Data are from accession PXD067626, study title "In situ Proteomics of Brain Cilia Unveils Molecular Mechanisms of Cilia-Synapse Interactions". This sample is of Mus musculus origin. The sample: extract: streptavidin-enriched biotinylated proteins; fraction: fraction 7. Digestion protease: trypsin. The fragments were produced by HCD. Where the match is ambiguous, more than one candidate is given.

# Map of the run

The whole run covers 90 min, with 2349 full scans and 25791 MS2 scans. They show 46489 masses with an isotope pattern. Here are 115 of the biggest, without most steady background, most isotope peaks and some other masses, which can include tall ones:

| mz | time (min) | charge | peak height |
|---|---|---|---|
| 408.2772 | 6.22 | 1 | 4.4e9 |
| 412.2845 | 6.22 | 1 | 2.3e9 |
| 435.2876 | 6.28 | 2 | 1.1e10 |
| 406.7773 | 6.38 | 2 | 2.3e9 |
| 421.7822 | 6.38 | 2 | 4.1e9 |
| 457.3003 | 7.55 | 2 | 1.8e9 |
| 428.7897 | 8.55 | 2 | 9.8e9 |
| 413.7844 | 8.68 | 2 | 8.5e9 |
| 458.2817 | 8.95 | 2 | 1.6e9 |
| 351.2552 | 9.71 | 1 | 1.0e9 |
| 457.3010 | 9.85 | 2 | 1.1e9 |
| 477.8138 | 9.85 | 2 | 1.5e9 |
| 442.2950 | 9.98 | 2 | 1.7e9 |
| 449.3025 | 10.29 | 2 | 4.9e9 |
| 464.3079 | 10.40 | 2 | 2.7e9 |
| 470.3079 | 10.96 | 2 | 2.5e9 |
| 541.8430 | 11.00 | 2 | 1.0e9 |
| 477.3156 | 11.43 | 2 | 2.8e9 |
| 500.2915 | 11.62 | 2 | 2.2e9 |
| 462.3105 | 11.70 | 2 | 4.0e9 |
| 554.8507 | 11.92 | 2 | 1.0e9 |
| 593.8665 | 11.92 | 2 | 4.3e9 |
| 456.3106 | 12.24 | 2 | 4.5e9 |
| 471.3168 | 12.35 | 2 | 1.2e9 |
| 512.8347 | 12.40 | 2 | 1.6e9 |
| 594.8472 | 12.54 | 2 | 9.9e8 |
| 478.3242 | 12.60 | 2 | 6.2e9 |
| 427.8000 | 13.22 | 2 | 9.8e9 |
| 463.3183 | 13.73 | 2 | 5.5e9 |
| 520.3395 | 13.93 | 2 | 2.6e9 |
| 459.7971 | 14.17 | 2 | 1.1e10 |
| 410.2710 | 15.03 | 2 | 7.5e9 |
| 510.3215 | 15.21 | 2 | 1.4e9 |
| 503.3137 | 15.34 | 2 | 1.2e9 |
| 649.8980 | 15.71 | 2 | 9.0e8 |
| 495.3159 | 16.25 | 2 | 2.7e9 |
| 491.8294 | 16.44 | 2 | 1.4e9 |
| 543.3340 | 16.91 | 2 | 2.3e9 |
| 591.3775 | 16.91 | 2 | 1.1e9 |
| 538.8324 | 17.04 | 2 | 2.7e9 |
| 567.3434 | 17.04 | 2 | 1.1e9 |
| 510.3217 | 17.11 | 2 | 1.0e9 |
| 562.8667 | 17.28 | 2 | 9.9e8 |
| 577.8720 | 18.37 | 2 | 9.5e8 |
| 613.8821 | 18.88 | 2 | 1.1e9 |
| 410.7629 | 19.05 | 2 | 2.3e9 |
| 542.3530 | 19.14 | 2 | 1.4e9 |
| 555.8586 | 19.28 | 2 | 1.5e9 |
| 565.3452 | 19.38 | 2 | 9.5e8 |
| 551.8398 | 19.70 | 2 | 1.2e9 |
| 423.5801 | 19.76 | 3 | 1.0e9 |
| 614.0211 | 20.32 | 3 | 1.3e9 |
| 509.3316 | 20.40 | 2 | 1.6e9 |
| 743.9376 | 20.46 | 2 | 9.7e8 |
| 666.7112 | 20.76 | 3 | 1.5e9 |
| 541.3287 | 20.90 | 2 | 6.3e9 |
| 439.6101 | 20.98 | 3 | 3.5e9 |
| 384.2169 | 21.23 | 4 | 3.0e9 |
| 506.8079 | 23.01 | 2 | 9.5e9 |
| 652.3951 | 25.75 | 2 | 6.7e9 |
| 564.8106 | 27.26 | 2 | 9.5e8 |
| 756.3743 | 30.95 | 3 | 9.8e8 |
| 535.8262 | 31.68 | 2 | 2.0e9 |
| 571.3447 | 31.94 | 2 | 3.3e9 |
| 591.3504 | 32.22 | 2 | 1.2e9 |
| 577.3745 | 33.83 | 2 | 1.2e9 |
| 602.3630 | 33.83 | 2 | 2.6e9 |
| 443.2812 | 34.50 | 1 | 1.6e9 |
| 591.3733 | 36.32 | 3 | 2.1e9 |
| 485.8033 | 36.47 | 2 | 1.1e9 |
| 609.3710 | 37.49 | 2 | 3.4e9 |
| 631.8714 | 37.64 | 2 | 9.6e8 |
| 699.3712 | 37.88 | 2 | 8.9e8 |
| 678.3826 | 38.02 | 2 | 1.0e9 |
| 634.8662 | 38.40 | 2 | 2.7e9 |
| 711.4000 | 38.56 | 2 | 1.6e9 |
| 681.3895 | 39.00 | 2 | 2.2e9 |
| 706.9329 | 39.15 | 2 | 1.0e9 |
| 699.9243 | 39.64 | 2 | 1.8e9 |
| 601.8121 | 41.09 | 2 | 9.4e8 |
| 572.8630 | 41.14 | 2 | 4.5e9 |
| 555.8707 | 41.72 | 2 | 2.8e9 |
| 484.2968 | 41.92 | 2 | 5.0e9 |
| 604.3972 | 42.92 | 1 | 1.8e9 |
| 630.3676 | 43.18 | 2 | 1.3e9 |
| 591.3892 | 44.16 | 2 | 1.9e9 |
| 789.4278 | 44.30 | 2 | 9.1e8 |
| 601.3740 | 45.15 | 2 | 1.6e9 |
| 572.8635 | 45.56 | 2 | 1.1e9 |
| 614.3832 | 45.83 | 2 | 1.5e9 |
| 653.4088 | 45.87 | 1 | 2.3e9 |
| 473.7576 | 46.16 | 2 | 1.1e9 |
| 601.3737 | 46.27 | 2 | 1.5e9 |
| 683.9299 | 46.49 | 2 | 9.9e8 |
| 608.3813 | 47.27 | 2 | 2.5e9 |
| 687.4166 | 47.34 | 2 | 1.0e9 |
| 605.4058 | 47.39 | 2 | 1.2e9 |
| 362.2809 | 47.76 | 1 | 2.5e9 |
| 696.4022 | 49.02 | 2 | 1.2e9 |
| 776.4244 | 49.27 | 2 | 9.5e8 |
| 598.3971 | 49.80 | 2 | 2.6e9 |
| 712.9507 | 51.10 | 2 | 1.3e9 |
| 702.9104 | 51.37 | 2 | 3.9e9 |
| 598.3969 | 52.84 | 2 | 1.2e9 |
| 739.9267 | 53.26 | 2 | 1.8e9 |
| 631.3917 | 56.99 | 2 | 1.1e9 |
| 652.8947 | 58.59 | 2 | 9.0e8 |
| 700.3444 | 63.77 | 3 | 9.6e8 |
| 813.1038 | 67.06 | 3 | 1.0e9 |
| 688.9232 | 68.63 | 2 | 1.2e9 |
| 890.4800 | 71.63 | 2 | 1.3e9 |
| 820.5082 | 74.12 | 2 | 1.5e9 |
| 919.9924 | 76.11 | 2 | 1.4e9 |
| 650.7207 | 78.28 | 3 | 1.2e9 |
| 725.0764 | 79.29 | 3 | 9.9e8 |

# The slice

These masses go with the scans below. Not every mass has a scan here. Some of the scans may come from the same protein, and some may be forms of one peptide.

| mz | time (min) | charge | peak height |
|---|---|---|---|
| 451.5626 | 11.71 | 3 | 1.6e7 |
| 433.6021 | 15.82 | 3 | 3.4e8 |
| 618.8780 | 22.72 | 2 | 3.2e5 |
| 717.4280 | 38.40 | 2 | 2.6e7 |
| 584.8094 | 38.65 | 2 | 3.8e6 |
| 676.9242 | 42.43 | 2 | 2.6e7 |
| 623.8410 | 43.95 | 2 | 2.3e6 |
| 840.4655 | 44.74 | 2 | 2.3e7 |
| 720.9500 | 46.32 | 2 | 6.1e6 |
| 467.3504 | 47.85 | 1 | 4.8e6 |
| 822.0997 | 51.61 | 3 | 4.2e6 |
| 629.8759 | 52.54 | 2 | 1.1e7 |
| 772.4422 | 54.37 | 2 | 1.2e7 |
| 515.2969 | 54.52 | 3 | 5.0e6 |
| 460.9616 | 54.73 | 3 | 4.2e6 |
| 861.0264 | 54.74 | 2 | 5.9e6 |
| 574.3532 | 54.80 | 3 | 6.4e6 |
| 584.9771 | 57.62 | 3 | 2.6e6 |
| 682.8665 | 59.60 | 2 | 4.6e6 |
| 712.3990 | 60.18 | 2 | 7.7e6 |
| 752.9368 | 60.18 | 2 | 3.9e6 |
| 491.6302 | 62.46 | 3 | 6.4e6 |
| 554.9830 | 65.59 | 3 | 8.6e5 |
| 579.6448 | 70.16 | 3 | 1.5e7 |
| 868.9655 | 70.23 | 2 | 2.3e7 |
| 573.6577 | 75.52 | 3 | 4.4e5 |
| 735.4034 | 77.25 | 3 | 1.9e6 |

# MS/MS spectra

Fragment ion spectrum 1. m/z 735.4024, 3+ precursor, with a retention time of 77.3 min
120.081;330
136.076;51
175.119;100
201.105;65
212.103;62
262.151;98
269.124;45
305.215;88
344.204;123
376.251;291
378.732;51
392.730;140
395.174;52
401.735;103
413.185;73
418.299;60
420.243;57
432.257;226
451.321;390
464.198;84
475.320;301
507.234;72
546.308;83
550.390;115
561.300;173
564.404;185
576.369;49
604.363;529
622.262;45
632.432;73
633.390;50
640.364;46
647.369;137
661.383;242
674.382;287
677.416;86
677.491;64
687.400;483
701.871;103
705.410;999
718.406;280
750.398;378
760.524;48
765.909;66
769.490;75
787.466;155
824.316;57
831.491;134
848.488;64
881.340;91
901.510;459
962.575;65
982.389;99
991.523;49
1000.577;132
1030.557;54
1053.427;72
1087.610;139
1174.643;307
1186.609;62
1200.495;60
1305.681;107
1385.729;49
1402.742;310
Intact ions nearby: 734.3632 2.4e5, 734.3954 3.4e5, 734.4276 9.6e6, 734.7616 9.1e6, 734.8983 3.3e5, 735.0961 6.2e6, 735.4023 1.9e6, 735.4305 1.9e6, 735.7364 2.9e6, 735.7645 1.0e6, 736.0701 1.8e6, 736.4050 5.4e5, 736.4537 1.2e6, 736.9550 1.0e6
Ranking: {"[+304.2071]-AVETPPMSSVNLLEGLSR": 0.99}
Source protein: GTPase-activating protein and VPS9 domain-containing protein 1 (Gapvd1, Q6PAR5)
Peak identities:
| m/z | ion |
|---|---|
| 175.119 | y1 |
| 262.151 | y2 |
| 305.215 | whole tag |
| 376.251 | b1 |
| 413.185 | int(PPMS) |
| 432.257 | y4 |
| 475.320 | b2 |
| 561.300 | y5 |
| 576.369 | a3 |
| 604.363 | b3 |
| 674.382 | y6 |
| 677.416 | a4 |
| 687.400 | b4-H2O |
| 701.871 | y13(2+) |
| 705.410 | b4 |
| 750.398 | y14(2+) |
| 787.466 | y7 |
| 901.510 | y8 |
| 1000.577 | y9 |
| 1030.557 | b7 |
| 1087.610 | y10 |
| 1174.643 | y11 |
| 1186.609 | b9-H2O |
| 1305.681 | y12 |
| 1402.742 | y13 |

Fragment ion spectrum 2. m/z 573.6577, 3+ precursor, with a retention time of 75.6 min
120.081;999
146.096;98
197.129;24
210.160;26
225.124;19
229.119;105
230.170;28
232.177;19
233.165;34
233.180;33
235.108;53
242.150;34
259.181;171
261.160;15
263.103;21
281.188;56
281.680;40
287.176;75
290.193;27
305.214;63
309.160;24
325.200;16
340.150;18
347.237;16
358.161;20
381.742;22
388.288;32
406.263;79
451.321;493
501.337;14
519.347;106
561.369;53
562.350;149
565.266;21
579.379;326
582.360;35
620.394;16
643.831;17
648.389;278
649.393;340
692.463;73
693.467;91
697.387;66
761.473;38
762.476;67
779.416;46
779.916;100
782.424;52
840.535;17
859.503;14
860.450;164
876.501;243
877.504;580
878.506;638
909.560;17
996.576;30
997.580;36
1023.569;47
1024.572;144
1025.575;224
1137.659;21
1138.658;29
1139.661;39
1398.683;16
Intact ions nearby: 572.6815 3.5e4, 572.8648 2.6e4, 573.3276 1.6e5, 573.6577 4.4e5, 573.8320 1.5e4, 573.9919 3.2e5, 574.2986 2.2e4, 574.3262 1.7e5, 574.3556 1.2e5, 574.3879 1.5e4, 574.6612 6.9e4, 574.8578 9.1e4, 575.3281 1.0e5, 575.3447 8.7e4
Ranking: no reliable match

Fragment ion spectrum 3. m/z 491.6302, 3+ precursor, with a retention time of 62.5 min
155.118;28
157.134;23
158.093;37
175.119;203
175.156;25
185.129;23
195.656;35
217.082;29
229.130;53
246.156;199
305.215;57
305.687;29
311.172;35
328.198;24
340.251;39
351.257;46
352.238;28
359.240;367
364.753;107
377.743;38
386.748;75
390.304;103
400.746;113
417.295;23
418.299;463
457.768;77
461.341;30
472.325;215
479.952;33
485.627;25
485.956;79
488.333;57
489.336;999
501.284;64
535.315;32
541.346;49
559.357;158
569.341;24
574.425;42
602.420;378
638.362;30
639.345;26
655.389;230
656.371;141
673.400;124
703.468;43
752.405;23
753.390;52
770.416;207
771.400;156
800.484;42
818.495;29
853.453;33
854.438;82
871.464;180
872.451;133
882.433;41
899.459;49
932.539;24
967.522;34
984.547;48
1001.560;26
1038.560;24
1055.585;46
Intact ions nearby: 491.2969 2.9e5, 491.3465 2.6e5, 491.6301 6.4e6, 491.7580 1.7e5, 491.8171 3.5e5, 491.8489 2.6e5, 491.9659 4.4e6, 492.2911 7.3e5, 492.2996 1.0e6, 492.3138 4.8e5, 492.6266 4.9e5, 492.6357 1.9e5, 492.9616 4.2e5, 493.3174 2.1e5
Ranking: {"[+304.2071]-IALTD[-18.0106]NSLIAR": 0.80, "[+304.2071]-IALTDNS[-18.0106]LIAR": 0.05}
The doubt is over which residue is modified.
Source protein: Large ribosomal subunit protein uL30 (Rpl7, P14148)
Peak identities for the leading candidate:
| m/z | ion |
|---|---|
| 157.134 | int(AL-CO) |
| 158.093 | y1-NH3 |
| 175.119 | y1 |
| 185.129 | int(AL) |
| 229.130 | y2-NH3 |
| 246.156 | y2 |
| 305.215 | whole tag |
| 328.198 | y6-H2O(2+) |
| 359.240 | y3 |
| 390.304 | a1 |
| 418.299 | b1 |
| 461.341 | a2 |
| 472.325 | y4 |
| 485.627 | prec-H2O(3+) |
| 485.956 | prec-NH3(3+) |
| 489.336 | b2 |
| 541.346 | y5-H2O |
| 559.357 | y5 |
| 574.425 | a3 |
| 602.420 | b3 |
| 655.389 | y6-H2O |
| 656.371 | y6-NH3 |
| 673.400 | y6 |
| 703.468 | b4 |
| 752.405 | y7-H2O |
| 753.390 | y7-NH3 |
| 770.416 | y7 |
| 800.484 | b5 |
| 853.453 | y8-H2O |
| 854.438 | y8-NH3 |
| 871.464 | y8 |
| 967.522 | y9-NH3 |
| 984.547 | y9 |
| 1001.560 | b7 |
| 1038.560 | y10-NH3 |
| 1055.585 | y10 |

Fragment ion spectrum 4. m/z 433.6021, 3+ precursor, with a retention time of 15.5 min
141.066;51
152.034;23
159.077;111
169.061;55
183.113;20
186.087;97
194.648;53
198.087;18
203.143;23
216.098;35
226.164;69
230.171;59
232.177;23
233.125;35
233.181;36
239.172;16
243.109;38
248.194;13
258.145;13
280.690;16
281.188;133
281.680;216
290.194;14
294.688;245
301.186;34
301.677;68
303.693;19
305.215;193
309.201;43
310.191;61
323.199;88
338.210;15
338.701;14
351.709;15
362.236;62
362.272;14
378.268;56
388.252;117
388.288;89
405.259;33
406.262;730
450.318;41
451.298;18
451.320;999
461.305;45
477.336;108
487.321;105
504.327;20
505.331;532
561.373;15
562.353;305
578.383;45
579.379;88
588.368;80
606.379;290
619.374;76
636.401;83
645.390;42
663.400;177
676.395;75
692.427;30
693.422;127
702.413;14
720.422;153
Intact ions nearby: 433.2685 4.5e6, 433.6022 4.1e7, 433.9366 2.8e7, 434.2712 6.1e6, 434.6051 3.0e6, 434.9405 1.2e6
Ranking: {"[+304.2071]-GVTGTQK[+304.2071]": 0.98}
Source protein: E3 ubiquitin-protein ligase HECW2 (Hecw2, Q6I6G8)
Peak identities:
| m/z | ion |
|---|---|
| 226.164 | y1(2+) |
| 258.145 | int(VTG) |
| 281.680 | y2-NH3(2+) |
| 290.194 | y2(2+) |
| 305.215 | whole tag |
| 362.236 | b1 |
| 451.320 | y1 |
| 461.305 | b2 |
| 561.373 | y2-H2O |
| 562.353 | b3 |
| 579.379 | y2 |
| 619.374 | b4 |
| 663.400 | y3-NH3 |
| 692.427 | a5 |
| 702.413 | b5-H2O |
| 720.422 | b5 |

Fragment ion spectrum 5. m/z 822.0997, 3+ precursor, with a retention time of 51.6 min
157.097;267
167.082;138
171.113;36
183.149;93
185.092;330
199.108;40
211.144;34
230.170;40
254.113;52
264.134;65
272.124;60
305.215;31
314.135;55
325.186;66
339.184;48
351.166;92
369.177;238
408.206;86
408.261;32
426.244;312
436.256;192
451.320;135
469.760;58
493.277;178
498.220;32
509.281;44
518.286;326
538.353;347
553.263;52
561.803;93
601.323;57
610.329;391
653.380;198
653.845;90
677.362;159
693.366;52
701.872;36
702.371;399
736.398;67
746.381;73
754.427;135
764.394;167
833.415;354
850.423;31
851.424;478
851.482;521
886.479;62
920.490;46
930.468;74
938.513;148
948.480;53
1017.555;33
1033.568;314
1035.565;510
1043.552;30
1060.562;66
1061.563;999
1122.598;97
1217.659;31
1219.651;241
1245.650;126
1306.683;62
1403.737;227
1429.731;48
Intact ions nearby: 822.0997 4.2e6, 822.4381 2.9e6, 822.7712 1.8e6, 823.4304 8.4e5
Ranking: {"[+304.2071]-MGPSSSPIPSPSPSPTDSK[+304.2071]": 0.99}
Source protein: Protein kinase C gamma type (Prkcg, P63318)
Peak identities:
| m/z | ion |
|---|---|
| 157.097 | int(PS-CO) |
| 167.082 | int(PS-H2O) |
| 171.113 | int(PT-CO) |
| 183.149 | int(PI-CO) |
| 185.092 | int(PS) |
| 199.108 | int(PT) |
| 211.144 | int(PI) |
| 254.113 | int(PSS-H2O) |
| 272.124 | int(PSS) |
| 305.215 | whole tag |
| 314.135 | int(PTD) |
| 369.177 | int(PSPS) |
| 408.261 | a1 |
| 426.244 | y5(2+) |
| 436.256 | b1 |
| 451.320 | y1 |
| 469.760 | y6(2+) |
| 493.277 | b2 |
| 498.220 | int(PSPTD) |
| 509.281 | y7-H2O(2+) |
| 518.286 | y7(2+) |
| 538.353 | y2 |
| 553.263 | int(PSPSPS) |
| 561.803 | y8(2+) |
| 601.323 | y9-H2O(2+) |
| 610.329 | y9(2+) |
| 653.380 | y3 |
| 653.845 | y10(2+) |
| 677.362 | b4 |
| 693.366 | y11-H2O(2+) |
| 702.371 | y11(2+) |
| 736.398 | a5 |
| 746.381 | b5-H2O |
| 754.427 | y4 |
| 764.394 | b5 |
| 833.415 | b6-H2O |
| 851.424 | b6 |
| 851.482 | y5 |
| 920.490 | a7 |
| 930.468 | b7-H2O |
| 938.513 | y6 |
| 948.480 | b7 |
| 1017.555 | y7-H2O |
| 1033.568 | a8 |
| 1035.565 | y7 |
| 1043.552 | b8-H2O |
| 1061.563 | b8 |
| 1122.598 | y8 |
| 1217.659 | a10 |
| 1219.651 | y9 |
| 1245.650 | b10 |
| 1306.683 | y10 |
| 1403.737 | y11 |
| 1429.731 | b12 |

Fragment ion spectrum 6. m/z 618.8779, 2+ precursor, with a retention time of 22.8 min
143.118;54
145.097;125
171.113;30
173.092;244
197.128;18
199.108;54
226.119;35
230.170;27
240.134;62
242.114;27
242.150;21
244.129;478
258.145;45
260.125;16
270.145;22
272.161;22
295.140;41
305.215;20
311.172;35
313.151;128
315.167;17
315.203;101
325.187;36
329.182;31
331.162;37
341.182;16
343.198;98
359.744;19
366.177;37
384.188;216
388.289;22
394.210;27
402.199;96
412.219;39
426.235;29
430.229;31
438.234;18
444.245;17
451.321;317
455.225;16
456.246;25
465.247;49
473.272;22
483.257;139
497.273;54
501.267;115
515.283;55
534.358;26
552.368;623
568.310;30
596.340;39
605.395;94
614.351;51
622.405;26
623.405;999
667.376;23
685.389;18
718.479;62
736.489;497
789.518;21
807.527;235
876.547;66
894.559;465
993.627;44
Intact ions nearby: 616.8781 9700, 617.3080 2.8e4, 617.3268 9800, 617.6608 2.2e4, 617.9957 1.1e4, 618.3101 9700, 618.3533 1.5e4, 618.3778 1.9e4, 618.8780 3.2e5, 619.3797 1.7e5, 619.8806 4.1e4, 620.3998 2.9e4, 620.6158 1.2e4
Ranking: {"TAAVSAIATK[+304.2071]": 0.99}
Source protein: Ketimine reductase mu-crystallin (Crym, O54983)
Peak identities:
| m/z | ion |
|---|---|
| 143.118 | int(AV-CO) |
| 145.097 | a2 |
| 171.113 | int(AV) |
| 173.092 | b2 |
| 226.119 | b3-H2O |
| 240.134 | int(AVS-H2O) |
| 242.150 | int(AAV) |
| 244.129 | b3 |
| 258.145 | int(AVS) |
| 272.161 | int(SAI) |
| 305.215 | whole tag |
| 315.203 | a4 |
| 325.187 | b4-H2O |
| 329.182 | int(AAVS) |
| 343.198 | b4 |
| 412.219 | b5-H2O |
| 430.229 | b5 |
| 451.321 | y1 |
| 473.272 | a6 |
| 483.257 | b6-H2O |
| 501.267 | b6 |
| 534.358 | y2-H2O |
| 552.368 | y2 |
| 596.340 | b7-H2O |
| 605.395 | y3-H2O |
| 614.351 | b7 |
| 623.405 | y3 |
| 667.376 | b8-H2O |
| 685.389 | b8 |
| 718.479 | y4-H2O |
| 736.489 | y4 |
| 789.518 | y5-H2O |
| 807.527 | y5 |
| 876.547 | y6-H2O |
| 894.559 | y6 |
| 993.627 | y7 |

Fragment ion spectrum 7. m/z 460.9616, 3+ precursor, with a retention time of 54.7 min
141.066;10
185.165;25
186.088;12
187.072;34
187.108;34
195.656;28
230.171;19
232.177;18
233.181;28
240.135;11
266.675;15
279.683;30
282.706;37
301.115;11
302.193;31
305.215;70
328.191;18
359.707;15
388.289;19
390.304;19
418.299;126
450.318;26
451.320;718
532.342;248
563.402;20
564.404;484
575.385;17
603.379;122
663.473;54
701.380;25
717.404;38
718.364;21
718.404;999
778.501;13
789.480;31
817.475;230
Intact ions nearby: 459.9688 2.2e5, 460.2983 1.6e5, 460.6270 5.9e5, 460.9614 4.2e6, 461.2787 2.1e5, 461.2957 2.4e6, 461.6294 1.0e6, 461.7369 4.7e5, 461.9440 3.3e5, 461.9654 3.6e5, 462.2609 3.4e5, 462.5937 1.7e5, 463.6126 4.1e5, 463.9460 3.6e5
Ranking: {"[+304.2071]-LNADVLK[+304.2071]": 0.99}
Source protein: GTPase-activating protein and VPS9 domain-containing protein 1 (Gapvd1, Q6PAR5)
Peak identities:
| m/z | ion |
|---|---|
| 186.088 | int(NA) |
| 187.072 | int(AD) |
| 282.706 | y2(2+) |
| 301.115 | int(NAD) |
| 305.215 | whole tag |
| 390.304 | a1 |
| 418.299 | b1 |
| 451.320 | y1 |
| 532.342 | b2 |
| 564.404 | y2 |
| 575.385 | a3 |
| 603.379 | b3 |
| 663.473 | y3 |
| 701.380 | b4-NH3 |
| 718.404 | b4 |
| 778.501 | y4 |
| 789.480 | a5 |
| 817.475 | b5 |

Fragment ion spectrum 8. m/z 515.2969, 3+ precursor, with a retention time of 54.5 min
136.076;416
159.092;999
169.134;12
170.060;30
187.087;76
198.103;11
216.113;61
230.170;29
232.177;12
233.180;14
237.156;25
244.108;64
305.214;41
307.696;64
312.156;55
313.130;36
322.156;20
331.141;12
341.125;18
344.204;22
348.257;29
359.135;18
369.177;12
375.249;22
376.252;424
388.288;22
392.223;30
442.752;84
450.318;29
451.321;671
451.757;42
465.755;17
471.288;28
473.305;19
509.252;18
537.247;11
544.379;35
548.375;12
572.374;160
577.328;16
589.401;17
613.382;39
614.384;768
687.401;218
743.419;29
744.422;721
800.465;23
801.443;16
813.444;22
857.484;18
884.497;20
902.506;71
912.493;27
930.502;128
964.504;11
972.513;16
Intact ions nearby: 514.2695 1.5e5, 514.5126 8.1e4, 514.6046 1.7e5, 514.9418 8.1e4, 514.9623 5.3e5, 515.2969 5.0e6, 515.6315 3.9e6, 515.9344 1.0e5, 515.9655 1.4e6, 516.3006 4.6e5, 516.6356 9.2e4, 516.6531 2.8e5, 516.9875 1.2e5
Ranking: {"[+304.2071]-APVDGWYK[+304.2071]": 0.99}
Source protein: Protein kinase C gamma type (Prkcg, P63318)
Peak identities:
| m/z | ion |
|---|---|
| 136.076 | Y immonium |
| 159.092 | W immonium |
| 216.113 | int(GW-CO) |
| 244.108 | int(GW) |
| 305.214 | whole tag |
| 307.696 | y2(2+) |
| 312.156 | int(PVD) |
| 348.257 | a1 |
| 359.135 | int(DGW) |
| 369.177 | int(PVDG) |
| 376.252 | b1 |
| 392.223 | y3-NH3(2+) |
| 451.321 | y1 |
| 473.305 | b2 |
| 544.379 | a3 |
| 572.374 | b3 |
| 614.384 | y2 |
| 687.401 | b4 |
| 744.422 | b5 |
| 800.465 | y3 |
| 857.484 | y4 |
| 902.506 | a6 |
| 912.493 | b6-H2O |
| 930.502 | b6 |
| 972.513 | y5 |

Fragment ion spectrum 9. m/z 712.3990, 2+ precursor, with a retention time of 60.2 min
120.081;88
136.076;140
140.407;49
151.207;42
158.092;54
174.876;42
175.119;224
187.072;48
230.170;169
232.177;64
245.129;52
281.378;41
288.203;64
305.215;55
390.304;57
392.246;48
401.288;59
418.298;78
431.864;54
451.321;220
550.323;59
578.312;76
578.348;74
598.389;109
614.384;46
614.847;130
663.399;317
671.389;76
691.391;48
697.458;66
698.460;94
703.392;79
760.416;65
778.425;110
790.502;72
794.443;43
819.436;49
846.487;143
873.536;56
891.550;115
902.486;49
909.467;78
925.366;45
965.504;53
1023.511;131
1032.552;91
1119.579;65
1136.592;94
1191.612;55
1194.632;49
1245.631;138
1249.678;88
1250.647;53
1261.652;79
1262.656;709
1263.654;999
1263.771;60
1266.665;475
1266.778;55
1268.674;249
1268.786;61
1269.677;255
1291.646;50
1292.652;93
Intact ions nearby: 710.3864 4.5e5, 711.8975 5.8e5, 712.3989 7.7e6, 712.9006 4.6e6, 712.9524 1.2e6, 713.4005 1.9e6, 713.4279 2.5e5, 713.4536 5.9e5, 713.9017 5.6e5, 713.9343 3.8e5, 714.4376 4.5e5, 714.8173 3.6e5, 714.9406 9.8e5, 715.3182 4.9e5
Ranking: {"[+304.2071]-SGELSMNLLR": 0.99}
Source protein: SLIT-ROBO Rho GTPase-activating protein 3 (Srgap3, Q812A2)
Peak identities:
| m/z | ion |
|---|---|
| 158.092 | y1-NH3 |
| 175.119 | y1 |
| 288.203 | y2 |
| 305.215 | whole tag |
| 392.246 | b1 |
| 401.288 | y3 |
| 578.312 | b3 |
| 691.391 | b4 |
| 703.392 | prec-H2O(2+) |
| 760.416 | b5-H2O |
| 778.425 | b5 |
| 846.487 | y7 |
| 909.467 | b6 |
| 1023.511 | b7 |
| 1032.552 | y9 |
| 1136.592 | b8 |
| 1249.678 | b9 |
Apparently also in the isolation window: [+304.2071]-SSVLVTHAELMPDK[+304.2071] (3+), giving y1 451.321, b3 578.348, y3 663.399, b5 790.502, y4 794.443, b6 891.550

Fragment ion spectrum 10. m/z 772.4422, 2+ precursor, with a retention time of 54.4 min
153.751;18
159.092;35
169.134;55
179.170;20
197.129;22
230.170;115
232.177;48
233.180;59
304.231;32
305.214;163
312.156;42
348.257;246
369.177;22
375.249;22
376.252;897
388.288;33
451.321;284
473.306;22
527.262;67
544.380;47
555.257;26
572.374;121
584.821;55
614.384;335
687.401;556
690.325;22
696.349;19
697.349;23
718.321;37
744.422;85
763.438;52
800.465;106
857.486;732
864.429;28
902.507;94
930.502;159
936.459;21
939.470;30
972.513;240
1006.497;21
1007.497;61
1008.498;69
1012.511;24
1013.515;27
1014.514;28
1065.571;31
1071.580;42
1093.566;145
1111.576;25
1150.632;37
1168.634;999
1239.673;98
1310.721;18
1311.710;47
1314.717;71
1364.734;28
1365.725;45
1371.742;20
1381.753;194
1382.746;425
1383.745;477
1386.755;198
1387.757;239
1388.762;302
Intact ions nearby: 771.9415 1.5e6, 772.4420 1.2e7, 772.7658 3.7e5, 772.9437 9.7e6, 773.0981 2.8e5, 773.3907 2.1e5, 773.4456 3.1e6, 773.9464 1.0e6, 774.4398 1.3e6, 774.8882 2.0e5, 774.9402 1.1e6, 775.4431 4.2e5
Same neutral mass as scan 8, at another charge and at about the same time. The peaks in common include that scan's b4, b5, b6, y1, y2, y3, y4 and y5.
Ranking: {"[+304.2071]-APVDGWYK[+304.2071]": 0.99}
Source protein: Protein kinase C gamma type (Prkcg, P63318)
Peak identities:
| m/z | ion |
|---|---|
| 159.092 | W immonium |
| 169.134 | int(PV-CO) |
| 197.129 | int(PV) |
| 305.214 | whole tag |
| 312.156 | int(PVD) |
| 348.257 | a1 |
| 369.177 | int(PVDG) |
| 376.252 | b1 |
| 451.321 | y1 |
| 473.306 | b2 |
| 544.380 | a3 |
| 555.257 | int(PVDGW) |
| 572.374 | b3 |
| 584.821 | y7(2+) |
| 614.384 | y2 |
| 687.401 | b4 |
| 718.321 | int(PVDGWY) |
| 744.422 | b5 |
| 763.438 | prec-H2O(2+) |
| 800.465 | y3 |
| 857.486 | y4 |
| 902.507 | a6 |
| 930.502 | b6 |
| 972.513 | y5 |
| 1065.571 | a7 |
| 1071.580 | y6 |
| 1093.566 | b7 |
| 1150.632 | y7-H2O |
| 1168.634 | y7 |

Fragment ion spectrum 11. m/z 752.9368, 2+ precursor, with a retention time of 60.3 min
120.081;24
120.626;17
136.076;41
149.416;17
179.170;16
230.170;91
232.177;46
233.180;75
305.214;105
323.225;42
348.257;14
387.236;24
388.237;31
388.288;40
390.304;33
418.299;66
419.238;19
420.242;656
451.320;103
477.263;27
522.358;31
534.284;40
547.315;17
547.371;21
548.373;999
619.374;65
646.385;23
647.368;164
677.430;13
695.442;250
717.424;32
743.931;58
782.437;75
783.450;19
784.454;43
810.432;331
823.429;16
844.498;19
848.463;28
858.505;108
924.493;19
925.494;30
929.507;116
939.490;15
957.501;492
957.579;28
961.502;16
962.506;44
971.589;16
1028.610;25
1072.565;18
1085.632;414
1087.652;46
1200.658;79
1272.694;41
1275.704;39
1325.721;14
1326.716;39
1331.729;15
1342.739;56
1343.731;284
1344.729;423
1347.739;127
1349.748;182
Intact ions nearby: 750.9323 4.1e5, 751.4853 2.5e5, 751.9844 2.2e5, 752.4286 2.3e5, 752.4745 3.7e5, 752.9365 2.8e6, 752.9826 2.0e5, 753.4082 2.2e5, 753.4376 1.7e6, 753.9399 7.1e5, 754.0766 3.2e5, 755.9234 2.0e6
Ranking: {"[+304.2071]-N[+0.9840]GGLYFPK[+304.2071]": 0.99}
Source protein: Glycine amidinotransferase, mitochondrial (Gatm, Q9D964)
Peak identities:
| m/z | ion |
|---|---|
| 120.081 | F immonium |
| 136.076 | Y immonium |
| 305.214 | whole tag |
| 420.242 | b1 |
| 451.320 | y1 |
| 477.263 | b2 |
| 534.284 | b3 |
| 548.373 | y2 |
| 619.374 | a4 |
| 647.368 | b4 |
| 677.430 | y3-H2O |
| 695.442 | y3 |
| 743.931 | prec-H2O(2+) |
| 782.437 | a5 |
| 810.432 | b5 |
| 858.505 | y4 |
| 929.507 | a6 |
| 939.490 | b6-H2O |
| 957.501 | b6 |
| 971.589 | y5 |
| 1028.610 | y6 |
| 1085.632 | y7 |

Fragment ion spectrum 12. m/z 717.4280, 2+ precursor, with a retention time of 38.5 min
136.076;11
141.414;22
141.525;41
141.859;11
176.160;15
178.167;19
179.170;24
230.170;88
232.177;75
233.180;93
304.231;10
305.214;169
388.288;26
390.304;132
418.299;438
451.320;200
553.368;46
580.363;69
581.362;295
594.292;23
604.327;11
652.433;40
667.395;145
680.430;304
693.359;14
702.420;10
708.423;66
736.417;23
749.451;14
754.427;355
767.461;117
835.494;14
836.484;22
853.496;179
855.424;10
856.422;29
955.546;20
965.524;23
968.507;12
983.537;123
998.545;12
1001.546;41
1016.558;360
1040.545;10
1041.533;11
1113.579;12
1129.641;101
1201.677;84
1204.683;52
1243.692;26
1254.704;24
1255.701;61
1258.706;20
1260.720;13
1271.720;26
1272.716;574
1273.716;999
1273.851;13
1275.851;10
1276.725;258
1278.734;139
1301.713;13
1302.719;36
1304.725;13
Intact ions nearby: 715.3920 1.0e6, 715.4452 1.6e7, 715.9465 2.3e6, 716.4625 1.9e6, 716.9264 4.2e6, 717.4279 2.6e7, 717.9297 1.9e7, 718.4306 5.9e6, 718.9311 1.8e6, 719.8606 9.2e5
Ranking: {"[+304.2071]-LYVSSEK[+304.2071]": 0.99}
Source protein: GTPase-activating protein and VPS9 domain-containing protein 1 (Gapvd1, Q6PAR5)
Peak identities:
| m/z | ion |
|---|---|
| 136.076 | Y immonium |
| 305.214 | whole tag |
| 390.304 | a1 |
| 418.299 | b1 |
| 451.320 | y1 |
| 553.368 | a2 |
| 580.363 | y2 |
| 581.362 | b2 |
| 652.433 | a3 |
| 667.395 | y3 |
| 680.430 | b3 |
| 708.423 | prec-H2O(2+) |
| 736.417 | y4-H2O |
| 749.451 | b4-H2O |
| 754.427 | y4 |
| 767.461 | b4 |
| 836.484 | b5-H2O |
| 853.496 | y5 |
| 955.546 | a6 |
| 965.524 | b6-H2O |
| 983.537 | b6 |
| 998.545 | y6-H2O |
| 1016.558 | y6 |

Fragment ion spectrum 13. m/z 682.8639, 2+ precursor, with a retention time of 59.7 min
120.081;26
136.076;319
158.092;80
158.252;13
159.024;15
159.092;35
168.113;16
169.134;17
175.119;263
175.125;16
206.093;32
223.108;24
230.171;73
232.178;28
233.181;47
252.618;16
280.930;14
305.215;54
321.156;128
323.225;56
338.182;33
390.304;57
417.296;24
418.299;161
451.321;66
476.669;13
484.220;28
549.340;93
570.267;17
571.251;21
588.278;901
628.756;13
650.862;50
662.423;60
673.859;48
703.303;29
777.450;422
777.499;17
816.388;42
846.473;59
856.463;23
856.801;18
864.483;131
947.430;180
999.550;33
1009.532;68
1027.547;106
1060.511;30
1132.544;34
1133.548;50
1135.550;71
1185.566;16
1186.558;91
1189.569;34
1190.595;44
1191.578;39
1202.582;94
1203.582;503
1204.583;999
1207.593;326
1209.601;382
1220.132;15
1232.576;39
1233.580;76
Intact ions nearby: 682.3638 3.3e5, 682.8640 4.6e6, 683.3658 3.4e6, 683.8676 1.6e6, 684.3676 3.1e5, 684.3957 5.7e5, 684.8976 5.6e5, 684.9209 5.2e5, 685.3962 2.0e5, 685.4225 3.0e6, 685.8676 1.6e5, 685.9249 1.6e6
Ranking: {"[+304.2071]-LMLDSYYR": 0.99}
Source protein: Phosphatidylinositol-3-phosphate phosphatase MTMR1 (Mtmr1, Q9Z2C4)
Peak identities:
| m/z | ion |
|---|---|
| 136.076 | Y immonium |
| 158.092 | y1-NH3 |
| 175.119 | y1 |
| 305.215 | whole tag |
| 321.156 | y2-NH3 |
| 338.182 | y2 |
| 390.304 | a1 |
| 418.299 | b1 |
| 484.220 | y3-NH3 |
| 549.340 | b2 |
| 570.267 | y4-H2O |
| 571.251 | y4-NH3 |
| 588.278 | y4 |
| 662.423 | b3 |
| 673.859 | prec-H2O(2+) |
| 703.303 | y5 |
| 777.450 | b4 |
| 816.388 | y6 |
| 846.473 | b5-H2O |
| 864.483 | b5 |
| 947.430 | y7 |
| 999.550 | a6 |
| 1009.532 | b6-H2O |
| 1027.547 | b6 |

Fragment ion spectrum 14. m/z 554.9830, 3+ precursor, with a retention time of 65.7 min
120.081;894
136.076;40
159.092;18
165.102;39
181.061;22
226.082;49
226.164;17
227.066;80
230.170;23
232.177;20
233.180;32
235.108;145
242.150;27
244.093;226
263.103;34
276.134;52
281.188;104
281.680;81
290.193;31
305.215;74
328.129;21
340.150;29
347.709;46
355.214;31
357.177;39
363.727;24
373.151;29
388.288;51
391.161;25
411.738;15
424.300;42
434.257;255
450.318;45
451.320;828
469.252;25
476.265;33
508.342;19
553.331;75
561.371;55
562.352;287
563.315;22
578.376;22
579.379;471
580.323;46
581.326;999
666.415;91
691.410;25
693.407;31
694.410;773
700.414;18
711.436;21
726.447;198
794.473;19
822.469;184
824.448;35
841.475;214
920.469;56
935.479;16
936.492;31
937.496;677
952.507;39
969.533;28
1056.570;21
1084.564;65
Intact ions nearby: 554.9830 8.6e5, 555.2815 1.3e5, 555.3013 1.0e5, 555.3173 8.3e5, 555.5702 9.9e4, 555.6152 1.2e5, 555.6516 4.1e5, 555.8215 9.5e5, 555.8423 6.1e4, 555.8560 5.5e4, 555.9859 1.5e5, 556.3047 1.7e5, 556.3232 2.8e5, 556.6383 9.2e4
Ranking: {"[+304.2071]-EFIQDFQK[+304.2071]": 0.99}
Source protein: GTPase-activating protein and VPS9 domain-containing protein 1 (Gapvd1, Q6PAR5)
Peak identities:
| m/z | ion |
|---|---|
| 120.081 | F immonium |
| 226.164 | y1(2+) |
| 235.108 | int(DF-CO) |
| 242.150 | int(IQ) |
| 244.093 | int(QD) |
| 263.103 | int(DF) |
| 276.134 | int(FQ) |
| 281.680 | y2-NH3(2+) |
| 290.193 | y2(2+) |
| 305.215 | whole tag |
| 355.214 | y3-NH3(2+) |
| 357.177 | int(IQD) |
| 363.727 | y3(2+) |
| 391.161 | int(QDF) |
| 434.257 | b1 |
| 451.320 | y1 |
| 476.265 | y5-H2O(2+) |
| 553.331 | a2 |
| 561.371 | y2-H2O |
| 562.352 | y2-NH3 |
| 563.315 | b2-H2O |
| 579.379 | y2 |
| 581.326 | b2 |
| 666.415 | a3 |
| 694.410 | b3 |
| 726.447 | y3 |
| 794.473 | a4 |
| 822.469 | b4 |
| 824.448 | y4-NH3 |
| 841.475 | y4 |
| 920.469 | b5-NH3 |
| 937.496 | b5 |
| 952.507 | y5-NH3 |
| 969.533 | y5 |
| 1056.570 | a6 |
| 1084.564 | b6 |

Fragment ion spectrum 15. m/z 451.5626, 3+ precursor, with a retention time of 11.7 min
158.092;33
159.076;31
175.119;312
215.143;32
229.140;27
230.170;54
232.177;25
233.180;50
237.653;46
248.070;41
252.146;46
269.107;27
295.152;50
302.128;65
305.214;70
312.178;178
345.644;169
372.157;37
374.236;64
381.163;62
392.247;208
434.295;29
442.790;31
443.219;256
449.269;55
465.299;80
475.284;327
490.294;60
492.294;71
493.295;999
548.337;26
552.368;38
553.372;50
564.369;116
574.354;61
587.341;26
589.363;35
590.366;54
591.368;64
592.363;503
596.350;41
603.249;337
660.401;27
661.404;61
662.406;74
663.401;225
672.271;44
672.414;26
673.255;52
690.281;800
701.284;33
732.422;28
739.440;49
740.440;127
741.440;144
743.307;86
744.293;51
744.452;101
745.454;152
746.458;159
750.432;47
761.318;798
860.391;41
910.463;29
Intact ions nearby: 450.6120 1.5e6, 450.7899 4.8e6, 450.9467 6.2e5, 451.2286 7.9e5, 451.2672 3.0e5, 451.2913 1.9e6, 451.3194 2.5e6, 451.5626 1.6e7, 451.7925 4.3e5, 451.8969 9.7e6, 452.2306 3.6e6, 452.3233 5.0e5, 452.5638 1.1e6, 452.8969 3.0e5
Ranking: {"[+304.2071]-STVASC[+57.0215]MHR": 0.99}
Source protein: Calcium/calmodulin-dependent protein kinase type II subunit alpha (Camk2a, P11798)
Peak identities:
| m/z | ion |
|---|---|
| 158.092 | y1-NH3 |
| 159.076 | int(AS) |
| 175.119 | y1 |
| 248.070 | int(SC[+57.0215]) |
| 269.107 | int(MH) |
| 295.152 | y2-NH3 |
| 302.128 | y4(2+) |
| 305.214 | whole tag |
| 312.178 | y2 |
| 345.644 | y5(2+) |
| 372.157 | y6-H2O(2+) |
| 381.163 | y6(2+) |
| 392.247 | b1 |
| 443.219 | y3 |
| 465.299 | a2 |
| 475.284 | b2-H2O |
| 493.295 | b2 |
| 564.369 | a3 |
| 574.354 | b3-H2O |
| 592.363 | b3 |
| 603.249 | y4 |
| 663.401 | b4 |
| 672.271 | y5-H2O |
| 673.255 | y5-NH3 |
| 690.281 | y5 |
| 732.422 | b5-H2O |
| 743.307 | y6-H2O |
| 744.293 | y6-NH3 |
| 750.432 | b5 |
| 761.318 | y6 |
| 860.391 | y7 |
| 910.463 | b6 |

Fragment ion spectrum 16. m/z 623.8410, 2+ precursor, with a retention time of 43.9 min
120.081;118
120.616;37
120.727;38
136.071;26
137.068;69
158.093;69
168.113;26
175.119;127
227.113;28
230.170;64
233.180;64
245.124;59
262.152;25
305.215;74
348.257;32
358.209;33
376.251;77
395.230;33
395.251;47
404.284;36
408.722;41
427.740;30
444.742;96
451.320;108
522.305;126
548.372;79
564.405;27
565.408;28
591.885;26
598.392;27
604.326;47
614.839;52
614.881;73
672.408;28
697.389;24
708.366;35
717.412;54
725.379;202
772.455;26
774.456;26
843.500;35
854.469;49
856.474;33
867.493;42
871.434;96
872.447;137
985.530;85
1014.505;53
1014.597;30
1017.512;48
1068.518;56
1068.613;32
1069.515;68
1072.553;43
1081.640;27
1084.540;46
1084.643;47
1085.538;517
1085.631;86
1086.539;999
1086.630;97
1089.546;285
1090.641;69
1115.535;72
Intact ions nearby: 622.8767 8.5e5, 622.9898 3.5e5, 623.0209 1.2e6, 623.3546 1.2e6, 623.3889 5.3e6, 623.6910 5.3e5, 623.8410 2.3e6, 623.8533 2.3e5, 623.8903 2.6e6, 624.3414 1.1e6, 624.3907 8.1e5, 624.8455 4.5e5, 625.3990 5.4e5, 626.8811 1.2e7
Ranking: {"[+304.2071]-AYGEFLSR": 0.99}
Source protein: GTPase-activating protein and VPS9 domain-containing protein 1 (Gapvd1, Q6PAR5)
Peak identities:
| m/z | ion |
|---|---|
| 120.081 | F immonium |
| 158.093 | y1-NH3 |
| 175.119 | y1 |
| 245.124 | y2-NH3 |
| 262.152 | y2 |
| 305.215 | whole tag |
| 348.257 | a1 |
| 358.209 | y3-NH3 |
| 376.251 | b1 |
| 522.305 | y4 |
| 614.839 | prec-H2O(2+) |
| 697.389 | a4 |
| 708.366 | y6 |
| 725.379 | b4 |
| 871.434 | y7 |
| 872.447 | b5 |
| 985.530 | b6 |
| 1072.553 | b7 |

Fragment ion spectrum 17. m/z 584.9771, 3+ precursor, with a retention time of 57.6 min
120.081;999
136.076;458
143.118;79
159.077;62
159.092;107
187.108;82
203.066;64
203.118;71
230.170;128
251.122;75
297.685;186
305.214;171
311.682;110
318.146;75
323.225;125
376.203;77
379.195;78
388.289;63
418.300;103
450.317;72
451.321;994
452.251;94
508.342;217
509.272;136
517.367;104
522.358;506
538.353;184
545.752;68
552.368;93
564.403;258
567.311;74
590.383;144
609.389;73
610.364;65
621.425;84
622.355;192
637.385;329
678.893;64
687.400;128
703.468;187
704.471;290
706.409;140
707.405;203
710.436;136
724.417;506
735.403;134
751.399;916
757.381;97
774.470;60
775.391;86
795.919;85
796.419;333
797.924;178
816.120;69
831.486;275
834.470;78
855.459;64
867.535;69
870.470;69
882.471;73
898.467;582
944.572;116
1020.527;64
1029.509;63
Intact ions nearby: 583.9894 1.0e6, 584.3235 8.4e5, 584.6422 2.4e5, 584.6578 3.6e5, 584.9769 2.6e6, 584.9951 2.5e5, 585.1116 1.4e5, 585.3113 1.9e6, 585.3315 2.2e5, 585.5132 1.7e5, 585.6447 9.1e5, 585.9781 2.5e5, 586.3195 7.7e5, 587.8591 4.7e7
Ranking: {"[+304.2071]-M[+15.9949]GIEFMSDAK[+304.2071]": 0.99}
Source protein: WASP family, member 3 (Wasf3, A0A571BF78)
Peak identities:
| m/z | ion |
|---|---|
| 120.081 | F immonium |
| 203.066 | int(SD) |
| 305.214 | whole tag |
| 451.321 | y1 |
| 452.251 | b1 |
| 509.272 | b2 |
| 522.358 | y2 |
| 622.355 | b3 |
| 637.385 | y3 |
| 687.400 | b4-CH4SO |
| 706.409 | y4-H2O |
| 724.417 | y4 |
| 751.399 | b4 |
| 834.470 | b5-CH4SO |
| 855.459 | y5 |
| 870.470 | a5 |
| 898.467 | b5 |
| 1029.509 | b6 |

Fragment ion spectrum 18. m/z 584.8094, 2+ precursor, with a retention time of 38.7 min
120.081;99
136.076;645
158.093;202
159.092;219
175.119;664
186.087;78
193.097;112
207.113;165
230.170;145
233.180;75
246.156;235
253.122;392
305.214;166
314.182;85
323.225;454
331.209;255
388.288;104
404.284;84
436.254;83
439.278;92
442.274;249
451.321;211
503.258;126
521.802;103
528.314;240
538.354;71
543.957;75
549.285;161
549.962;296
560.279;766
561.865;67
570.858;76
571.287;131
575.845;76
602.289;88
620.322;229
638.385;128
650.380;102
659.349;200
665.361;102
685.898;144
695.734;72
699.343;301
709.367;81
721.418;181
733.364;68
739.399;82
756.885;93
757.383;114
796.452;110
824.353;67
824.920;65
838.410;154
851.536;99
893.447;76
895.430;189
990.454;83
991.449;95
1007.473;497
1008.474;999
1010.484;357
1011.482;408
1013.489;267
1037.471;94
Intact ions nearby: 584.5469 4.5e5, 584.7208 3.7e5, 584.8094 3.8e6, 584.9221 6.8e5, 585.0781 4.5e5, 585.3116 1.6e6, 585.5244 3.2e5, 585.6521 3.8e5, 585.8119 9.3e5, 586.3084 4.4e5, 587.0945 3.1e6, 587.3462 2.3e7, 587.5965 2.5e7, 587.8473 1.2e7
Ranking: {"[+304.2071]-MSWEGVR": 0.90}
Source protein: Histidine--tRNA ligase, mitochondrial (Hars2, Q99KK9)
Peak identities:
| m/z | ion |
|---|---|
| 158.093 | y1-NH3 |
| 159.092 | W immonium |
| 175.119 | y1 |
| 305.214 | whole tag |
| 314.182 | y3-NH3 |
| 331.209 | y3 |
| 436.254 | b1 |
| 709.367 | b3 |
| 733.364 | y6 |
| 838.410 | b4 |
| 895.430 | b5 |

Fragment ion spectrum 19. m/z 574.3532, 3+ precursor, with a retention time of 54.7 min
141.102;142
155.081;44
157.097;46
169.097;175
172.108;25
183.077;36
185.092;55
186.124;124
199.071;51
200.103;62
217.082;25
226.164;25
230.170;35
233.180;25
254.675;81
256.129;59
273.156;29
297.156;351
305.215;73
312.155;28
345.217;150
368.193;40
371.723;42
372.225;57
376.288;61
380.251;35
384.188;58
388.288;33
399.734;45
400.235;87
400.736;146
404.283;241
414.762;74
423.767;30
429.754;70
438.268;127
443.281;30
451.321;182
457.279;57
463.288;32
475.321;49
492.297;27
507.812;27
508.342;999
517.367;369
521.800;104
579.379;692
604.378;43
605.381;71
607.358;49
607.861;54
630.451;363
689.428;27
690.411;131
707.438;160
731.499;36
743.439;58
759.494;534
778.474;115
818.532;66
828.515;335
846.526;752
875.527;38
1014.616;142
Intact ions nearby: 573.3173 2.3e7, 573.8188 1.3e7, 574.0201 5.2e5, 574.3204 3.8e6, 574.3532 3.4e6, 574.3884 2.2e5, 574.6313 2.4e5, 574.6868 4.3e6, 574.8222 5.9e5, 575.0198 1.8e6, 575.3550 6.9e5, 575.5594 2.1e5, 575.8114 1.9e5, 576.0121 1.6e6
Ranking: {"[+304.2071]-VLLESPAQAGK[+304.2071]": 0.99}
Source protein: Histidine--tRNA ligase, mitochondrial (Hars2, Q99KK9)
Peak identities:
| m/z | ion |
|---|---|
| 141.102 | int(PA-CO) |
| 157.097 | int(SP-CO) |
| 169.097 | int(PA) |
| 172.108 | int(AQ-CO) |
| 185.092 | int(SP) |
| 199.071 | int(ES-H2O) |
| 200.103 | int(AQ) |
| 217.082 | int(ES) |
| 226.164 | y1(2+) |
| 254.675 | y2(2+) |
| 256.129 | int(SPA) |
| 297.156 | int(PAQ) |
| 305.215 | whole tag |
| 368.193 | int(PAQA) |
| 376.288 | a1 |
| 384.188 | int(SPAQ) |
| 404.283 | b1 |
| 429.754 | y6-NH3(2+) |
| 438.268 | y6(2+) |
| 451.321 | y1 |
| 508.342 | y2 |
| 517.367 | b2 |
| 579.379 | y3 |
| 630.451 | b3 |
| 689.428 | y4-H2O |
| 690.411 | y4-NH3 |
| 707.438 | y4 |
| 731.499 | a4 |
| 759.494 | b4 |
| 778.474 | y5 |
| 818.532 | a5 |
| 828.515 | b5-H2O |
| 846.526 | b5 |
| 875.527 | y6 |
| 1014.616 | b7 |

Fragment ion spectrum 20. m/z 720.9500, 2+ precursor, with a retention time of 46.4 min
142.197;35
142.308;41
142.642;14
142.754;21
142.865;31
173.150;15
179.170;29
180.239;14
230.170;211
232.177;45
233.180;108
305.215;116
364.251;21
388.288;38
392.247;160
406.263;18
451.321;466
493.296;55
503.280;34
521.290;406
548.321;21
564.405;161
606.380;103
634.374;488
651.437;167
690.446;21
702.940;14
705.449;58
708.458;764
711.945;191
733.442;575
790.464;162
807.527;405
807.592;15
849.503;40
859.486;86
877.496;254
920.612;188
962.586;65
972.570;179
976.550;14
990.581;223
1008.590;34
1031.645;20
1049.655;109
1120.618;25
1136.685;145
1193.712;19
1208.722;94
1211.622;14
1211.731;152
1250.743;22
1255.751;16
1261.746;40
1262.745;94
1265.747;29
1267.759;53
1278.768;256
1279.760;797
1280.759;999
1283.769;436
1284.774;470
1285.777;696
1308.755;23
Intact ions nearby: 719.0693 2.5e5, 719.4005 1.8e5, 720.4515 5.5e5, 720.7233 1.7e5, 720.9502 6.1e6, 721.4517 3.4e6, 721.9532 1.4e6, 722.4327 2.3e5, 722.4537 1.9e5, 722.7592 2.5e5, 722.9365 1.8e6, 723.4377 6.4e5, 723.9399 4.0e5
Ranking: {"[+304.2071]-SEIVGSIK[+304.2071]": 0.99}
Source protein: AP-1 complex subunit mu-1 (Ap1m1, P35585)
Peak identities:
| m/z | ion |
|---|---|
| 305.215 | whole tag |
| 364.251 | a1 |
| 392.247 | b1 |
| 451.321 | y1 |
| 493.296 | a2 |
| 503.280 | b2-H2O |
| 521.290 | b2 |
| 564.405 | y2 |
| 606.380 | a3 |
| 634.374 | b3 |
| 651.437 | y3 |
| 690.446 | y4-H2O |
| 705.449 | a4 |
| 708.458 | y4 |
| 711.945 | prec-H2O(2+) |
| 733.442 | b4 |
| 790.464 | b5 |
| 807.527 | y5 |
| 849.503 | a6 |
| 859.486 | b6-H2O |
| 877.496 | b6 |
| 920.612 | y6 |
| 962.586 | a7 |
| 972.570 | b7-H2O |
| 990.581 | b7 |
| 1031.645 | y7-H2O |
| 1049.655 | y7 |

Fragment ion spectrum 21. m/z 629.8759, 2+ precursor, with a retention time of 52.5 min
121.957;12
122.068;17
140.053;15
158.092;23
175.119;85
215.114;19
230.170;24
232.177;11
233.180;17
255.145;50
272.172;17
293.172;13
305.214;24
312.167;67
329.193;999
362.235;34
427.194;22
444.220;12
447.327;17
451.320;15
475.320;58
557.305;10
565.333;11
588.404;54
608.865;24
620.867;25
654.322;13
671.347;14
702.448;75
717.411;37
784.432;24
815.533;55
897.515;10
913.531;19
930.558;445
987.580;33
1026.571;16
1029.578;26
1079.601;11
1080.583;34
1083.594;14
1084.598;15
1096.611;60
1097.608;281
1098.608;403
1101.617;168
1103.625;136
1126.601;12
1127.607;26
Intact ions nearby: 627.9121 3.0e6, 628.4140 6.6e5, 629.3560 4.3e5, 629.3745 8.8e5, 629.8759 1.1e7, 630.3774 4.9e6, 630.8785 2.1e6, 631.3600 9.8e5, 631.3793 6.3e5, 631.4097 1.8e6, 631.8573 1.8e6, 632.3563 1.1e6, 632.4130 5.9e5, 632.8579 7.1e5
Ranking: {"[+304.2071]-GLLNLDGPR": 0.99}
Source protein: Cytochrome P450 4X1 (Cyp4x1, Q6A152)
Peak identities:
| m/z | ion |
|---|---|
| 158.092 | y1-NH3 |
| 175.119 | y1 |
| 255.145 | y2-NH3 |
| 272.172 | y2 |
| 305.214 | whole tag |
| 312.167 | y3-NH3 |
| 329.193 | y3 |
| 362.235 | b1 |
| 427.194 | y4-NH3 |
| 444.220 | y4 |
| 447.327 | a2 |
| 475.320 | b2 |
| 557.305 | y5 |
| 588.404 | b3 |
| 620.867 | prec-H2O(2+) |
| 654.322 | y6-NH3 |
| 671.347 | y6 |
| 702.448 | b4 |
| 784.432 | y7 |
| 815.533 | b5 |
| 897.515 | y8 |
| 913.531 | b6-NH3 |
| 930.558 | b6 |
| 987.580 | b7 |

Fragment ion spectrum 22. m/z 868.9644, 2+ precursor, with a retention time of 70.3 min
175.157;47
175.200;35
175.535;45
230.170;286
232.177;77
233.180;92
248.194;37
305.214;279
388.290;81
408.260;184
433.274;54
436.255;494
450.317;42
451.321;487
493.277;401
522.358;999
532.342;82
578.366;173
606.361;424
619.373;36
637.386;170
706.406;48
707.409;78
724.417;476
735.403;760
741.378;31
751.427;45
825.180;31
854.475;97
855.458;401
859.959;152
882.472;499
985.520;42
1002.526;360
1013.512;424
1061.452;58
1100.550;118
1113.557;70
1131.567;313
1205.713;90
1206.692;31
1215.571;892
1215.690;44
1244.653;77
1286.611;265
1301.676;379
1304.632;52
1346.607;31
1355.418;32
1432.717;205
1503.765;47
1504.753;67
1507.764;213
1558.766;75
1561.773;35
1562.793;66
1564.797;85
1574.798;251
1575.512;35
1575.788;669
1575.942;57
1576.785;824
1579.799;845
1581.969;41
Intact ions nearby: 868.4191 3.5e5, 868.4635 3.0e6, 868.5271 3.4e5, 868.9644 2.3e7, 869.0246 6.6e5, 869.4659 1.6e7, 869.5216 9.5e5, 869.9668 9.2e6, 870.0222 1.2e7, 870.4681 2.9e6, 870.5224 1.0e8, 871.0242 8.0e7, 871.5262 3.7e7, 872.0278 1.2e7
Relative to scan 17, this peptide measures about 16.00 Da lighter. The peaks in common include scan 17's y1, y2, y3, y4 and y5. Shifted by that mass: that scan's b1 to 436.255, b2 to 493.277, b3 to 606.361, b4 to 735.403, b5 to 882.472.
Ranking: {"[+304.2071]-MGIEFMSDAK[+304.2071]": 0.99}
Source protein: WASP family, member 3 (Wasf3, A0A571BF78)
Peak identities:
| m/z | ion |
|---|---|
| 305.214 | whole tag |
| 408.260 | a1 |
| 436.255 | b1 |
| 451.321 | y1 |
| 493.277 | b2 |
| 522.358 | y2 |
| 578.366 | a3 |
| 606.361 | b3 |
| 619.373 | y3-H2O |
| 637.386 | y3 |
| 706.406 | y4-H2O |
| 707.409 | a4 |
| 724.417 | y4 |
| 735.403 | b4 |
| 854.475 | a5 |
| 855.458 | y5 |
| 859.959 | prec-H2O(2+) |
| 882.472 | b5 |
| 985.520 | a6 |
| 1002.526 | y6 |
| 1013.512 | b6 |
| 1100.550 | b7 |
| 1113.557 | y7-H2O |
| 1131.567 | y7 |
| 1215.571 | b8 |
| 1244.653 | y8 |
| 1286.611 | b9 |
| 1301.676 | y9 |

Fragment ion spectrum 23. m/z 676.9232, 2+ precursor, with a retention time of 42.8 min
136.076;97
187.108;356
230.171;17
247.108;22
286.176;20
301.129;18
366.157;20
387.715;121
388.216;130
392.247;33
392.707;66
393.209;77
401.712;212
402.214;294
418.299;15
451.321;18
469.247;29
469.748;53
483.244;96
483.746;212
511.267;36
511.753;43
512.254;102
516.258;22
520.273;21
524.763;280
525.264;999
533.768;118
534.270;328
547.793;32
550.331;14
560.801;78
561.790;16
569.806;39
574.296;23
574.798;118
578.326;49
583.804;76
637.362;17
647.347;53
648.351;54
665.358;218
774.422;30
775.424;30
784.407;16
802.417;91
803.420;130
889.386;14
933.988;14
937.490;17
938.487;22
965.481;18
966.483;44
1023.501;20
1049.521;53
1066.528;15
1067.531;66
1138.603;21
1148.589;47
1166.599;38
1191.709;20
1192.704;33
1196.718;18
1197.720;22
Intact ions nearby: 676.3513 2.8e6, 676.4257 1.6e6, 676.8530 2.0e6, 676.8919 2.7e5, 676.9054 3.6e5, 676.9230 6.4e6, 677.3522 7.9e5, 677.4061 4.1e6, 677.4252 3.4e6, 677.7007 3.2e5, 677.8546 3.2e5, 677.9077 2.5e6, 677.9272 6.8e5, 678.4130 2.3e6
Ranking: {"[+304.2071]-EINLAGK[+304.2071]": 0.60}
Source protein: CST complex subunit CTC1 (Ctc1, Q5SUQ9), if the peptide is right
Peak identities:
| m/z | ion |
|---|---|
| 451.321 | y1 |

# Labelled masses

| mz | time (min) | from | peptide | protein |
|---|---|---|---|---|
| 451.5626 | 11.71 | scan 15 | [+304.2071]-STVASC[+57.0215]MHR | Camk2a |
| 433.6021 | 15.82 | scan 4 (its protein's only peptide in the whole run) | [+304.2071]-GVTGTQK[+304.2071] | Hecw2 (rests on one peptide) |
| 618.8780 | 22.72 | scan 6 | TAAVSAIATK[+304.2071] | Crym |
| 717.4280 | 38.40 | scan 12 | [+304.2071]-LYVSSEK[+304.2071] | Gapvd1 |
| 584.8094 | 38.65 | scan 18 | [+304.2071]-MSWEGVR | Hars2 |
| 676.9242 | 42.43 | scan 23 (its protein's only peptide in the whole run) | [+304.2071]-EINLAGK[+304.2071] (uncertain) | Ctc1, if the peptide is right (rests on one peptide) |
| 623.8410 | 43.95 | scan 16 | [+304.2071]-AYGEFLSR | Gapvd1 |
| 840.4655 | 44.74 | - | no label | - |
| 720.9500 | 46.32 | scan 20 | [+304.2071]-SEIVGSIK[+304.2071] | Ap1m1 |
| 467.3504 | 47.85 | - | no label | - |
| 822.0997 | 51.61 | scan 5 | [+304.2071]-MGPSSSPIPSPSPSPTDSK[+304.2071] | Prkcg |
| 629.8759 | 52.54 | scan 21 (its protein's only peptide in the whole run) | [+304.2071]-GLLNLDGPR | Cyp4x1 (rests on one peptide) |
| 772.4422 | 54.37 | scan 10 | [+304.2071]-APVDGWYK[+304.2071] | Prkcg |
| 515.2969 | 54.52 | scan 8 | [+304.2071]-APVDGWYK[+304.2071] | Prkcg |
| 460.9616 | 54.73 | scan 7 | [+304.2071]-LNADVLK[+304.2071] | Gapvd1 |
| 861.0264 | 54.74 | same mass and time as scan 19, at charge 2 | [+304.2071]-VLLESPAQAGK[+304.2071] | Hars2 |
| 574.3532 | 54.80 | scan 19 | [+304.2071]-VLLESPAQAGK[+304.2071] | Hars2 |
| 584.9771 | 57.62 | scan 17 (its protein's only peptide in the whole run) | [+304.2071]-M[+15.9949]GIEFMSDAK[+304.2071] | Wasf3 (rests on one peptide) |
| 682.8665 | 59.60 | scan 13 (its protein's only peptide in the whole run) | [+304.2071]-LMLDSYYR | Mtmr1 (rests on one peptide) |
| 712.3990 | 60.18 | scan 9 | [+304.2071]-SGELSMNLLR | Srgap3 |
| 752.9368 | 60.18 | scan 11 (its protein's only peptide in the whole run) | [+304.2071]-N[+0.9840]GGLYFPK[+304.2071] | Gatm (rests on one peptide) |
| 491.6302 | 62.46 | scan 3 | [+304.2071]-IALTD[-18.0106]NSLIAR (site uncertain) | Rpl7 |
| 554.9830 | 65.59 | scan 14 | [+304.2071]-EFIQDFQK[+304.2071] | Gapvd1 |
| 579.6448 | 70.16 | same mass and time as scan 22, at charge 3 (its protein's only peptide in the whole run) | [+304.2071]-MGIEFMSDAK[+304.2071] | Wasf3 (rests on one peptide) |
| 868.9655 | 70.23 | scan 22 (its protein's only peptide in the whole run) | [+304.2071]-MGIEFMSDAK[+304.2071] | Wasf3 (rests on one peptide) |
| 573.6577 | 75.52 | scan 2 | no label | - |
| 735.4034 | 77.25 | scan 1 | [+304.2071]-AVETPPMSSVNLLEGLSR | Gapvd1 |

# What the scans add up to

- Scans 1, 7, 12, 14 and 16: 5 peptides of GTPase-activating protein and VPS9 domain-containing protein 1 (Gapvd1, Q6PAR5). These scans cover residues 18-24, 30-36, 95-102, 387-404 and 1247-1254 of its 1458 residues.
- Scans 5, 8 and 10: 2 peptides of Protein kinase C gamma type (Prkcg, P63318). These scans cover residues 269-276 and 317-335 of its 697 residues.
- Scans 18 and 19: 2 peptides of Histidine--tRNA ligase, mitochondrial (Hars2, Q99KK9). These scans cover residues 244-250 and 339-349 of its 505 residues.